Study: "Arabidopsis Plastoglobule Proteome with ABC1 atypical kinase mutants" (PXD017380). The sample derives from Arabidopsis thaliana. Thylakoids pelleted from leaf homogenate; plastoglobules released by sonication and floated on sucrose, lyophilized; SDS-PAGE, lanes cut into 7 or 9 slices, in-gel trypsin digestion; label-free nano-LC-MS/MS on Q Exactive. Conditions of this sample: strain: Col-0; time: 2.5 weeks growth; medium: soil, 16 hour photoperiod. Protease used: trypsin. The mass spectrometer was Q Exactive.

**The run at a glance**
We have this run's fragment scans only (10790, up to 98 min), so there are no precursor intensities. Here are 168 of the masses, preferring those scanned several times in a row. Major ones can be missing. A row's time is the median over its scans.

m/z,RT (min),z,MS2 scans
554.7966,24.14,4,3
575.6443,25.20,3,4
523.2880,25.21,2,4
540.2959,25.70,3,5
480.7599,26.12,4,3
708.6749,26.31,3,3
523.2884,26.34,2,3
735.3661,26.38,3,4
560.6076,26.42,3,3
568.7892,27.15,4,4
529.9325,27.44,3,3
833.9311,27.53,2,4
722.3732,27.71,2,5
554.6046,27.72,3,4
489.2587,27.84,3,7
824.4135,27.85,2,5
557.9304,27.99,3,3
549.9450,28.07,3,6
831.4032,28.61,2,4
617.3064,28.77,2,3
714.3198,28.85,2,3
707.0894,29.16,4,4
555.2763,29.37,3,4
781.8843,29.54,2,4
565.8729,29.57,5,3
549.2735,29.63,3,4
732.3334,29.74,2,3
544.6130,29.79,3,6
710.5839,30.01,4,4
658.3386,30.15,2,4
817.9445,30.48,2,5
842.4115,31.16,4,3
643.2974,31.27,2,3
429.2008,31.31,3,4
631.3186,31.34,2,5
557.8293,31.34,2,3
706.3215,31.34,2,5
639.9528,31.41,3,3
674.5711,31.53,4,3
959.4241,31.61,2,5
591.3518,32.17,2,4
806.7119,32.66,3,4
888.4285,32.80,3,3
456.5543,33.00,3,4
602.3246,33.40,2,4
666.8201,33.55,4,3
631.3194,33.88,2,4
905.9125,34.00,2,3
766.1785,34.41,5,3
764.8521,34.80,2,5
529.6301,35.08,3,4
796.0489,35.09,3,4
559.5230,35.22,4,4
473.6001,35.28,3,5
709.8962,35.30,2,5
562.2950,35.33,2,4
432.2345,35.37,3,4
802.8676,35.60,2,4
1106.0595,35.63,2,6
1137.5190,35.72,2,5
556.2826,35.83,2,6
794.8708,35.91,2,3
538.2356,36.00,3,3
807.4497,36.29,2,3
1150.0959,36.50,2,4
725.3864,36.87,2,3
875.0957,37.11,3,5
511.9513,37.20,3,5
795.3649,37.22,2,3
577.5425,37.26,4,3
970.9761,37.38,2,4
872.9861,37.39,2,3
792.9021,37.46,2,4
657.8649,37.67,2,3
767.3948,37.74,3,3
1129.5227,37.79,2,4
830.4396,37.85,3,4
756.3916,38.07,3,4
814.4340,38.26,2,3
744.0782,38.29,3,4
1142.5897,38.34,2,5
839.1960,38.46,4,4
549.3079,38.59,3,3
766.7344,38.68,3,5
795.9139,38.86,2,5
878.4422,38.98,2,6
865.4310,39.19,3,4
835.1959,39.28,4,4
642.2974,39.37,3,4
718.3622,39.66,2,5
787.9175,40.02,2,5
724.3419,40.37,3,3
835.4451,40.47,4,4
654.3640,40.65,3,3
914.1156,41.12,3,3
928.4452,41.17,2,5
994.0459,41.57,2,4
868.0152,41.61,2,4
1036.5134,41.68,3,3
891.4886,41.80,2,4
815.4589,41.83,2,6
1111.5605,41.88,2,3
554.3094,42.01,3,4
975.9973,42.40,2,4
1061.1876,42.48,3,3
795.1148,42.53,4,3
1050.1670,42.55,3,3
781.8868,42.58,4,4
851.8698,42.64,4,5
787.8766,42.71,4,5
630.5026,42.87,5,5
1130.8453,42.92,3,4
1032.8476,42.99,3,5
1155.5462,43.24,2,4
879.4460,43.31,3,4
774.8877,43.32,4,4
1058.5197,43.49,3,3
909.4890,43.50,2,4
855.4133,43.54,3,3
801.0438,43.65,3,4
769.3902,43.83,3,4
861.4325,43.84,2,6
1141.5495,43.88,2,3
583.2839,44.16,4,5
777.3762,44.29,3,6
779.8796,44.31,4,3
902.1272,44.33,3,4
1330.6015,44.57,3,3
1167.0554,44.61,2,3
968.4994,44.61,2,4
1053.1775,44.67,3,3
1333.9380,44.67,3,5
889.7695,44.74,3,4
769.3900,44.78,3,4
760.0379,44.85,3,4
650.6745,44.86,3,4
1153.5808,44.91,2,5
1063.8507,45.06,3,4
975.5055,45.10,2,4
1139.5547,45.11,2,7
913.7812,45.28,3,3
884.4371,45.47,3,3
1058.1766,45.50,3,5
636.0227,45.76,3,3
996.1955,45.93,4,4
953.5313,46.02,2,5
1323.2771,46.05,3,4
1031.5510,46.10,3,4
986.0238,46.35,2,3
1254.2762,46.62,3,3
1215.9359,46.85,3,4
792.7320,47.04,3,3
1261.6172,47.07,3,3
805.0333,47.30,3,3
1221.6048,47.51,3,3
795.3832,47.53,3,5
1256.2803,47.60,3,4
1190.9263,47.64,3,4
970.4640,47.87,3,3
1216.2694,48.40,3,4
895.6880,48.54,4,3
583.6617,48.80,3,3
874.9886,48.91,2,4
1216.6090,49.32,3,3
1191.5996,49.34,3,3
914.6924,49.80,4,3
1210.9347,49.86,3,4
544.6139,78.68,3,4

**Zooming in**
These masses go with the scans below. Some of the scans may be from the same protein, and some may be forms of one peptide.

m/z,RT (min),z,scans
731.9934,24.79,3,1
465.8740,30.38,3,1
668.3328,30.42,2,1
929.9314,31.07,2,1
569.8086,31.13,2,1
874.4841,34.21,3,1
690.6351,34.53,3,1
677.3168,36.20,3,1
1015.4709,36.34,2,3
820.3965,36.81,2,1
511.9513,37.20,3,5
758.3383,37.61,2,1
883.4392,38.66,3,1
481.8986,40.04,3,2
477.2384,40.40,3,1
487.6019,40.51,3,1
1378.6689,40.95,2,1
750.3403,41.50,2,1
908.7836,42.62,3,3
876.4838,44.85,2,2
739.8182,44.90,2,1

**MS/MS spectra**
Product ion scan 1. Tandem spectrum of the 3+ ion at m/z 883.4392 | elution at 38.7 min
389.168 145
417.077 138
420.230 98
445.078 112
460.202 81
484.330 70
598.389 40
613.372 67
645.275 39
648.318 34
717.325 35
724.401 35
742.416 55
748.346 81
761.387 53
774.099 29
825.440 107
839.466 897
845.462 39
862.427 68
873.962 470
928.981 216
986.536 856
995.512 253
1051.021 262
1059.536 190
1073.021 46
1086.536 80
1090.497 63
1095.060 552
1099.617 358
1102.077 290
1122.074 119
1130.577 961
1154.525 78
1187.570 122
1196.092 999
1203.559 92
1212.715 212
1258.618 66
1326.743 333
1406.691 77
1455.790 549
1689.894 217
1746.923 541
Leading candidate: AWMAAQDQPHENLIFPEEVLPRG (probable)
Identified fragments:
mz,ion
1196.092,y(21)^2
1130.577,y(20)^2
1095.060,y(19)^2
1746.923,y(15)
873.962,y(15)^2
1051.021,y(18)-17^2
995.512,y(17)^2
928.981,y(16)-18^2
1059.536,y(18)^2
389.168,b(3)
1187.570,y(21)-17^2
1122.074,y(20)-17^2
825.440,y(14)^2
460.202,b(4)
1086.536,y(19)-17^2

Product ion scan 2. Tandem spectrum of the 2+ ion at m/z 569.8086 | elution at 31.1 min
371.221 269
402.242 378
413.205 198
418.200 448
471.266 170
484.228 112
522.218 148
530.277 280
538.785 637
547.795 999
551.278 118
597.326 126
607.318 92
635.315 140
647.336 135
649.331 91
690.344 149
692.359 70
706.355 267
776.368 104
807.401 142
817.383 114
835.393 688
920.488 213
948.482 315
Leading candidate: TAQLQLAEIK with an aluminium ion in place of three protons (+23.958 Da); the site is not settled (possible)
Identified fragments:
mz,ion
413.205,y(3)
597.326,y(5)
484.228,y(4)

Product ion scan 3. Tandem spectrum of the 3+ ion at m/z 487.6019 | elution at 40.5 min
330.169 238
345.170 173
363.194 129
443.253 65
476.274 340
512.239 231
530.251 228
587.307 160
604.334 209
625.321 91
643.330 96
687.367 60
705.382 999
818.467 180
Leading candidate: AEISELITQLESK (confident)
Identified fragments:
mz,ion
705.382,y(6)
476.274,y(4)
330.169,internal-EIS
512.239,b(5)-18
530.251,b(5)
604.334,y(5)
818.467,y(7)
587.307,y(5)-17
363.194,y(3)
643.330,b(6)
625.321,b(6)-18
443.253,internal-ISEL
687.367,y(6)-18

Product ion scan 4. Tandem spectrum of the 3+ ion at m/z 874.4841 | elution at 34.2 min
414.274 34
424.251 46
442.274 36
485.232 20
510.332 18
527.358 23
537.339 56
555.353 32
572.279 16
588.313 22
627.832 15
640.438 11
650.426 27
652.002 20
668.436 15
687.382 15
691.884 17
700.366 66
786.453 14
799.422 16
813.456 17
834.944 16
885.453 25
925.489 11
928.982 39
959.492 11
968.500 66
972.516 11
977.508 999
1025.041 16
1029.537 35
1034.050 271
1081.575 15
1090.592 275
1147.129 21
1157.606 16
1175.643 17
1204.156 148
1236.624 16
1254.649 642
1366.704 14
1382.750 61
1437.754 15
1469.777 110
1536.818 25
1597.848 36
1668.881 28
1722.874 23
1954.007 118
Leading candidate: TLGGILLPSTAQSKPQGGEVVAVGEGR (confident)
Identified fragments:
mz,ion
977.508,y(20)^2
1254.649,y(13)
1090.592,y(22)^2
1034.050,y(21)^2
1204.156,y(25)^2
1954.007,y(20)
1469.777,y(15)
968.500,y(20)-18^2
1382.750,y(14)
537.339,b(6)-18
928.982,y(19)^2
1597.848,y(16)
1029.537,y(11)
555.353,b(6)
1668.881,y(17)
650.426,b(7)-18
527.358,a(6)
588.313,y(6)
1147.129,y(23)^2
1175.643,y(24)^2
1025.041,y(21)-18^2
1157.606,y(12)
834.944,y(17)^2
799.422,y(16)^2
627.832,y(13)^2
687.382,y(7)
668.436,b(7)
786.453,y(8)
640.438,a(7)
972.516,y(10)

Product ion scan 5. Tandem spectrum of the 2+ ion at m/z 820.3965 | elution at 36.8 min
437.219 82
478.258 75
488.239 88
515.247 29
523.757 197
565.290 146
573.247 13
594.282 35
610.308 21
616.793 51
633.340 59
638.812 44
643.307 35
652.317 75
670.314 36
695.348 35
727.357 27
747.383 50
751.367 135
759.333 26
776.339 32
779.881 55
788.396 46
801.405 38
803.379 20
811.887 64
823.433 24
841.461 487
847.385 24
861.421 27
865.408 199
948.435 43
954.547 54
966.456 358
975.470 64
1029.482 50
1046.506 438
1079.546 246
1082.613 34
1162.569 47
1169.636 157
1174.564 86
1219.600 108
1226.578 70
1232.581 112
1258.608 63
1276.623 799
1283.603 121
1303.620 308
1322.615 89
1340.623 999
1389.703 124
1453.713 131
Leading candidate: WLGGM(+15.99)LTNWSTTEK (confident)
Identified fragments:
mz,ion
1340.623,y(12)
1276.623,y(12)-64
966.456,y(8)
1079.546,y(9)
865.408,y(7)
565.290,y(5)
751.367,y(6)
1453.713,y(13)
1389.703,y(13)-64
1283.603,y(11)
1219.600,y(11)-64
1322.615,y(12)-18
478.258,y(4)
1226.578,y(10)
811.887,precursor-17^2
788.396,precursor-64^2
948.435,y(8)-18
727.357,y(13)^2

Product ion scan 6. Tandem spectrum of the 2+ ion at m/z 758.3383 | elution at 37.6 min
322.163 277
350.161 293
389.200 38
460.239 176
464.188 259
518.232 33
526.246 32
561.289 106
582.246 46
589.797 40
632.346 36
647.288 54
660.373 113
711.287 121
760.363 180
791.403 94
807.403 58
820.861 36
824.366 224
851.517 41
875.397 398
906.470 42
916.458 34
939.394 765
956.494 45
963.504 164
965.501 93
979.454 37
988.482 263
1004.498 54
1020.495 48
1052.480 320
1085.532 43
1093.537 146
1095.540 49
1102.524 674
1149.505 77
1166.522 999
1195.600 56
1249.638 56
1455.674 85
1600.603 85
Leading candidate: YWNIDLEEMM(+15.99)R (possible); else YWNIDLEEM(+15.99)MR (possible)
Same sequence; the site is what is uncertain.
Identified fragments (top candidate):
mz,ion
1166.522,y(9)
939.394,y(7)
1102.524,y(9)-64
875.397,y(7)-64
1052.480,y(8)
988.482,y(8)-64
824.366,y(6)
760.363,y(6)-64
711.287,y(5)
1149.505,y(9)-17
647.288,y(5)-64
582.246,y(4)
389.200,y(3)-64
518.232,y(8)-17^2

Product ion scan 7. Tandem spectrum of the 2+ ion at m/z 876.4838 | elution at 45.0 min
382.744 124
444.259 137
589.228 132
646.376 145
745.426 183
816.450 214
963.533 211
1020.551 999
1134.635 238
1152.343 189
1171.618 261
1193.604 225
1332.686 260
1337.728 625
Leading candidate: LAMVGFLGFAVQAAATGK (probable)
Identified fragments:
mz,ion
1020.551,y(11)
1337.728,y(14)
963.533,y(10)
745.426,y(8)

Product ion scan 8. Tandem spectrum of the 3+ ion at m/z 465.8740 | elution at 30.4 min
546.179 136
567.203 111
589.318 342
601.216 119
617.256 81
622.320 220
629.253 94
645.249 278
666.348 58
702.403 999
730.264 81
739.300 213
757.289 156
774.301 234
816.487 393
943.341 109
Leading candidate: YAGTEVEFNDVK plus an aluminium ion in place of three protons (+23.958 Da), site not determined (possible)
Identified fragments:
mz,ion
645.249,b(6)
774.301,b(7)
622.320,y(5)
546.179,b(5)

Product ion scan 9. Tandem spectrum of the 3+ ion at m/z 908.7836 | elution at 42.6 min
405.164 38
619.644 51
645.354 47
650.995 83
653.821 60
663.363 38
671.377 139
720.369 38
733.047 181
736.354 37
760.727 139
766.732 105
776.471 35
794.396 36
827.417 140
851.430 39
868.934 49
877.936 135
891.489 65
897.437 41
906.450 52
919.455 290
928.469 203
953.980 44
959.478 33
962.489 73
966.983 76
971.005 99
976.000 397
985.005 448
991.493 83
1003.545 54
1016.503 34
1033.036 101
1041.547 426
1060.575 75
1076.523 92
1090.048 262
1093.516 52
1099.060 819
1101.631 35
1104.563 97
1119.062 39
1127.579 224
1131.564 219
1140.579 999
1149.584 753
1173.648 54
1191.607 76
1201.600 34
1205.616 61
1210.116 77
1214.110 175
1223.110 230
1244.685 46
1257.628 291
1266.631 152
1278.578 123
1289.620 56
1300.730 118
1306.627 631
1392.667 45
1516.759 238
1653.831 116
Leading candidate: GPLNNWATHLSDPLHTTIIDTFSSS (confident)
Identified fragments:
mz,ion
1140.579,b(21)-18^2
1099.060,b(20)^2
1149.584,b(21)^2
1306.627,b(12)
985.005,b(18)^2
1041.547,b(19)^2
976.000,b(18)-18^2
1257.628,b(23)-18^2
919.455,b(17)-18^2
1090.048,b(20)-18^2
1516.759,b(14)
1223.110,b(22)^2
928.469,b(17)^2
1214.110,b(22)-18^2
1266.631,b(23)^2
827.417,b(15)^2
877.936,b(16)^2
1653.831,b(15)
1033.036,b(19)-17^2
1104.563,b(10)
991.493,b(9)
1191.607,b(11)
653.821,b(12)^2
868.934,b(16)-18^2
851.430,y(8)-18
736.354,b(7)-17
Probably co-isolated: WAM(+15.99)LGAAGFIIPEALNK (2+, m/z 909.49): b(3) 405.164, y(6) 671.377, y(10) 1101.631, y(13) 1300.730

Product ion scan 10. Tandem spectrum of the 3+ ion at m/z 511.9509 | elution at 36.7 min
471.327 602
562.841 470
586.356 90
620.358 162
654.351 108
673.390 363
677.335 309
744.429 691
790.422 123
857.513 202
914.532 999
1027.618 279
Leading candidate: FFDPLGLASDPVKK (confident)
Identified fragments:
mz,ion
914.532,y(9)
744.429,y(7)
471.327,y(4)
562.841,y(11)^2
673.390,y(6)
677.335,b(6)
1027.618,y(10)
857.513,y(8)
620.358,y(12)^2
790.422,b(7)
586.356,y(5)

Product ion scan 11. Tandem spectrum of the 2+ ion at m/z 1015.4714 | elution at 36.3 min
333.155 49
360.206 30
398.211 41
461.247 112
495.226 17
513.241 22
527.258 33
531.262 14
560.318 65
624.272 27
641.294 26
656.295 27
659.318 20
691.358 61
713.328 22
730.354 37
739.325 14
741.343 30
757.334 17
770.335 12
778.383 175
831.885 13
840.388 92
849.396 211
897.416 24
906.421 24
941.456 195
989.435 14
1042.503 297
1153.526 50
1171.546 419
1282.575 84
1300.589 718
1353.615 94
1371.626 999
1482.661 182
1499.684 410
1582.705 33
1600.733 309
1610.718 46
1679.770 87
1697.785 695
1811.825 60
Leading candidate: AFNPTQAEETYSMVTANR (confident)
Identified fragments:
mz,ion
1371.626,y(12)
1300.589,y(11)
1697.785,y(15)
1171.546,y(10)
1499.684,y(13)
1600.733,y(14)
1042.503,y(9)
849.396,y(15)^2
941.456,y(8)
1482.661,y(13)-17
461.247,y(4)
1353.615,y(12)-18
840.388,y(15)-18^2
1679.770,y(15)-18
1282.575,y(11)-18
560.318,y(5)
691.358,y(6)
1811.825,y(16)
1153.526,y(10)-18
333.155,b(3)
730.354,b(7)
741.343,y(13)-18^2
656.295,internal-PTQAEE
897.416,y(16)-18^2
906.421,y(16)^2
713.328,b(7)-17
659.318,b(6)
531.262,b(5)

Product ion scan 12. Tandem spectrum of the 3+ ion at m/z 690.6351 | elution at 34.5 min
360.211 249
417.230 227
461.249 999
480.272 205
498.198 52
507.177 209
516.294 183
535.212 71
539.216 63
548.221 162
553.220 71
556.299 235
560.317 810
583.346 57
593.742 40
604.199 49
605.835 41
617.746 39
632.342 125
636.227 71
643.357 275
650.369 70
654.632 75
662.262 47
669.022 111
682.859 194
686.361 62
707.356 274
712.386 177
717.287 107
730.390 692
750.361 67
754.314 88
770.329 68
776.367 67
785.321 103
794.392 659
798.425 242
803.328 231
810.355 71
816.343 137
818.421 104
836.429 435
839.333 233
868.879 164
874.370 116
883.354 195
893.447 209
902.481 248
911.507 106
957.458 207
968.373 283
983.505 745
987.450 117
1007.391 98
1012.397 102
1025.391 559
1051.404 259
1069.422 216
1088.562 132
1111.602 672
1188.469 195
Leading candidate: AFNPTQAEETYSM(+15.99)VTANR with an aluminium ion in place of three protons (+23.958 Da); the site is not settled (possible)
Identified fragments:
mz,ion
461.249,y(4)
560.317,y(5)
730.390,y(7)-64
794.392,y(7)
643.357,y(6)-64
707.356,y(6)
893.447,y(8)-64
957.458,y(8)
883.354,b(8)
1012.397,b(9)
770.329,y(13)^2
776.367,y(7)-18
662.262,y(11)-17^2

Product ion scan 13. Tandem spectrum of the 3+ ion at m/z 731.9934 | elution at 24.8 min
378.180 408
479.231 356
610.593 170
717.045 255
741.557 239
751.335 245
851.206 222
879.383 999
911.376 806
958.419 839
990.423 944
Leading candidate: TIASPGHGIM[+15.9949]AM[+15.9949]DESNATC[+71.0371]GK (probable)
Identified fragments:
mz,ion
879.383,y(17)-64^2
990.423,y(19)^2
958.419,y(19)-64^2
911.376,y(17)^2
378.180,y(3)
479.231,y(4)
751.335,y(7)

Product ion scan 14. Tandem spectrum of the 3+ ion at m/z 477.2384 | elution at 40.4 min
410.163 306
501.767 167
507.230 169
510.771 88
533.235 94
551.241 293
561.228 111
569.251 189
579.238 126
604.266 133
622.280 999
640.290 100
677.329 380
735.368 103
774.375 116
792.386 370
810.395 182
Compared with scan 10, this peptide measures about 104.14 Da lighter. The peaks in common include scan 10's b(6). Moved by the same mass, divided by the ion's charge: scan 10's y(6) to 569.251 (y(5) here), y(7) to 640.290 (y(6) here), y(9) to 810.395 (y(8) here), y(11)^2 to 510.771 (y(10)^2 here).
Leading candidate: FFDPLGLASDPVK with an aluminium ion in place of three protons (+23.958 Da) (unlocalised) (probable)
Identified fragments:
mz,ion
622.280,y(6)-18
677.329,b(6)
792.386,y(8)-18
551.241,y(5)-18
569.251,y(5)
810.395,y(8)
507.230,b(4)
501.767,y(10)-18^2
735.368,y(7)-18
640.290,y(6)
510.771,y(10)^2

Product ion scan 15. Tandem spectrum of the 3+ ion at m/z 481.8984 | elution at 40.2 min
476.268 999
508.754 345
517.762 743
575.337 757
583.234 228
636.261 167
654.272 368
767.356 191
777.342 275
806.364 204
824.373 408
Leading candidate: FFDPLGLAADPEK + an aluminium ion in place of three protons (+23.958 Da) (site open) (possible)
Identified fragments:
mz,ion
517.762,y(10)^2
824.373,y(8)
654.272,y(6)
508.754,y(10)-18^2
583.234,y(5)
806.364,y(8)-18
767.356,y(7)
636.261,y(6)-18

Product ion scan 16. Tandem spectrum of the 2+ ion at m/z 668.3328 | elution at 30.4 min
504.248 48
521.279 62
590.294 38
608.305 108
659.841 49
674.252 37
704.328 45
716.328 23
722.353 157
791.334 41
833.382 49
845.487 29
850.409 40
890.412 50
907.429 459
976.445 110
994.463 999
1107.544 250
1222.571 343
Leading candidate: LDISYPNSSPSR (probable)
Identified fragments:
mz,ion
994.463,y(9)
907.429,y(8)
1222.571,y(11)
1107.544,y(10)
976.445,y(9)-18

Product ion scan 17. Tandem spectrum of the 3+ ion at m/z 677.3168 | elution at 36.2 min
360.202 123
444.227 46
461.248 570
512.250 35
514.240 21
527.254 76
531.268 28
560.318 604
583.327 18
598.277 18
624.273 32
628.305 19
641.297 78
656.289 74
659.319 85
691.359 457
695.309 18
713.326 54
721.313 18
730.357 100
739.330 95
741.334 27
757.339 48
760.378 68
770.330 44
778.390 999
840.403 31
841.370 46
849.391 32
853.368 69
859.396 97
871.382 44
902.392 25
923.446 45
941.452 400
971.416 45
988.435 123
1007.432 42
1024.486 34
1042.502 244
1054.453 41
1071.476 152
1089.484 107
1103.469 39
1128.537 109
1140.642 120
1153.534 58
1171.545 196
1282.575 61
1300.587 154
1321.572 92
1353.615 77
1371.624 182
The same neutral mass as scan 11, in a different charge state and at about the same time. Recurring here: that scan's y(5), y(6), y(8), y(9), y(10), y(11), y(12) and y(15)^2.
Leading candidate: AFNPTQAEETYSMVTANR (confident)
Identified fragments:
mz,ion
778.390,y(7)
560.318,y(5)
461.248,y(4)
691.359,y(6)
941.452,y(8)
1042.502,y(9)
1171.545,y(10)
1371.624,y(12)
1300.587,y(11)
1071.476,b(10)-18
988.435,b(9)
360.202,y(3)
1089.484,b(10)
730.357,b(7)
859.396,b(8)
1321.572,b(12)-18
659.319,b(6)
1353.615,y(12)-18
656.289,internal-PTQAEE
760.378,y(7)-18
1282.575,y(11)-18
1153.534,y(10)-18
713.326,b(7)-17
923.446,y(8)-18
971.416,b(9)-17
1024.486,y(9)-18
849.391,y(15)^2
741.334,y(13)-18^2

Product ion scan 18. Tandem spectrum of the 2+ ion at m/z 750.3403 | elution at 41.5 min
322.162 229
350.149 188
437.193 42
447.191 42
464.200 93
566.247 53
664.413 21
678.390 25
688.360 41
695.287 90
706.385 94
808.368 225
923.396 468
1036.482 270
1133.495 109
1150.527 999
Leading candidate: YWNIDLEEMMR (confident)
Identified fragments:
mz,ion
1150.527,y(9)
923.396,y(7)
1036.482,y(8)
808.368,y(6)
350.149,b(2)
1133.495,y(9)-17
464.200,b(3)
695.287,y(5)
566.247,y(4)
437.193,y(3)

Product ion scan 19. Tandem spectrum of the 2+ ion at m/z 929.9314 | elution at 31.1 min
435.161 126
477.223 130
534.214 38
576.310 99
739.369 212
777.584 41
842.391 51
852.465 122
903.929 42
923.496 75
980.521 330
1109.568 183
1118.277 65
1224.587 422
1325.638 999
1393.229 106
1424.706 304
Leading candidate: SAEM(+15.99)VTDEGAIYVTSNR (confident)
Identified fragments:
mz,ion
1325.638,y(12)
1224.587,y(11)
980.521,y(9)
1424.706,y(13)
739.369,y(6)
1109.568,y(10)
435.161,b(4)
852.465,y(7)
576.310,y(5)
923.496,y(8)
842.391,y(15)-17^2

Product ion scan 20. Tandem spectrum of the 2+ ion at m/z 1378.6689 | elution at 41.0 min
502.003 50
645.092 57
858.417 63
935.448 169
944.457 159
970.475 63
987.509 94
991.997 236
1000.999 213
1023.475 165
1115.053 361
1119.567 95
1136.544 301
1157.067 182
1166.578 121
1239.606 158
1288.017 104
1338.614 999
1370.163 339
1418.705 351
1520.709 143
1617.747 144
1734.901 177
Leading candidate: GPLNNW(+31.99)ATHLSDPLHTTIIDTFSSS (unlikely)
Identified fragments:
mz,ion
1338.614,b(12)
1115.053,b(20)^2
1370.163,precursor-17^2
1136.544,b(10)
991.997,b(18)-18^2
1000.999,b(18)^2
1157.067,b(21)-17^2
935.448,b(17)-18^2
1023.475,b(9)
944.457,b(17)^2
970.475,y(9)

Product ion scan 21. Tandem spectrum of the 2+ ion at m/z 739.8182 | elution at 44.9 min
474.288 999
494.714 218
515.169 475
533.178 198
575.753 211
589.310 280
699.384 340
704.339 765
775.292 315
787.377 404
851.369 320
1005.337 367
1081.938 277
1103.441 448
Leading candidate: DLFDIM(+15.99)DDWLR with an aluminium ion in place of three protons (+23.958 Da); the site is not settled (probable)
Identified fragments:
mz,ion
474.288,y(3)
704.339,y(5)
515.169,b(4)
1103.441,y(8)
787.377,y(6)-64
1005.337,b(8)
851.369,y(6)
775.292,b(6)
589.310,y(4)

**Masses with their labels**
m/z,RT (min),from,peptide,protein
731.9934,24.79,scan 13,TIASPGHGIM[+15.9949]AM[+15.9949]DESNATC[+71.0371]GK,FBA1
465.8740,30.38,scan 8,"YAGTEVEFNDVK plus an aluminium ion in place of three protons (+23.958 Da), site not determined (only a guess)","CPN20, if the peptide is right"
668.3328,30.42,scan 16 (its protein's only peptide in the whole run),LDISYPNSSPSR,hypothetical protein (A0A178W4N6) (rests on one peptide)
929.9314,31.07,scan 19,SAEM(+15.99)VTDEGAIYVTSNR,HCF136
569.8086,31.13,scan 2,"TAQLQLAEIK and an aluminium ion in place of three protons (+23.958 Da), position not fixed by the fragments (only a guess)","LHCB4.1, if the peptide is right"
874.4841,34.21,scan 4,TLGGILLPSTAQSKPQGGEVVAVGEGR,CPN20
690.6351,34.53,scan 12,"AFNPTQAEETYSM(+15.99)VTANR plus an aluminium ion in place of three protons (+23.958 Da), site not determined (only a guess)","psbD, if the peptide is right"
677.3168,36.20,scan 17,AFNPTQAEETYSMVTANR,psbD
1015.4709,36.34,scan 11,AFNPTQAEETYSMVTANR,psbD
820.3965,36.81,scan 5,WLGGM(+15.99)LTNWSTTEK,rps2
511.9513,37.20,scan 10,FFDPLGLASDPVKK,LHCB4.2
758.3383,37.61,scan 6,YWNIDLEEMM(+15.99)R (site uncertain),rps2
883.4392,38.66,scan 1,AWMAAQDQPHENLIFPEEVLPRG,psbD
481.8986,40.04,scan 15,FFDPLGLAADPEK with an aluminium ion in place of three protons (+23.958 Da) (unlocalised) (only a guess),"LHCB4.1, if the peptide is right"
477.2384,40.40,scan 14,FFDPLGLASDPVK + an aluminium ion in place of three protons (+23.958 Da) (site open),LHCB4.2
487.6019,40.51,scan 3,AEISELITQLESK,PAP1
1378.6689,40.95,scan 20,GPLNNW(+31.99)ATHLSDPLHTTIIDTFSSS (only a guess),"LHCB4.2 (or a close relative), if the peptide is right"
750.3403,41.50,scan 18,YWNIDLEEMMR,rps2
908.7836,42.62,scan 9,GPLNNWATHLSDPLHTTIIDTFSSS,LHCB4.2 (or a close relative)
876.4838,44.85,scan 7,LAMVGFLGFAVQAAATGK,LHCB4.2
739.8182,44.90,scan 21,"DLFDIM(+15.99)DDWLR and an aluminium ion in place of three protons (+23.958 Da), position not fixed by the fragments",psbD

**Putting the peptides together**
- Scans 1, 11, 17 and 21: 3 peptides of Photosystem II D2 protein (psbD, P56761). These scans cover residues 14-24, 235-252 and 328-350 of its 353 residues. Scan 12 may belong here too.
- Scans 5, 6 and 18: 2 peptides of Small ribosomal subunit protein uS2c (rps2, P56797). These scans cover residues 5-15 and 100-113 of its 236 residues.
- Scans 7, 9, 10 and 14: 4 peptides of Chlorophyll a-b binding protein CP29.2, chloroplastic (LHCB4.2, Q9XF88). These scans cover residues 219-232 and 245-287 of its 287 residues. 1 of the peptides could also come from a close relative. Scan 20 may belong here too.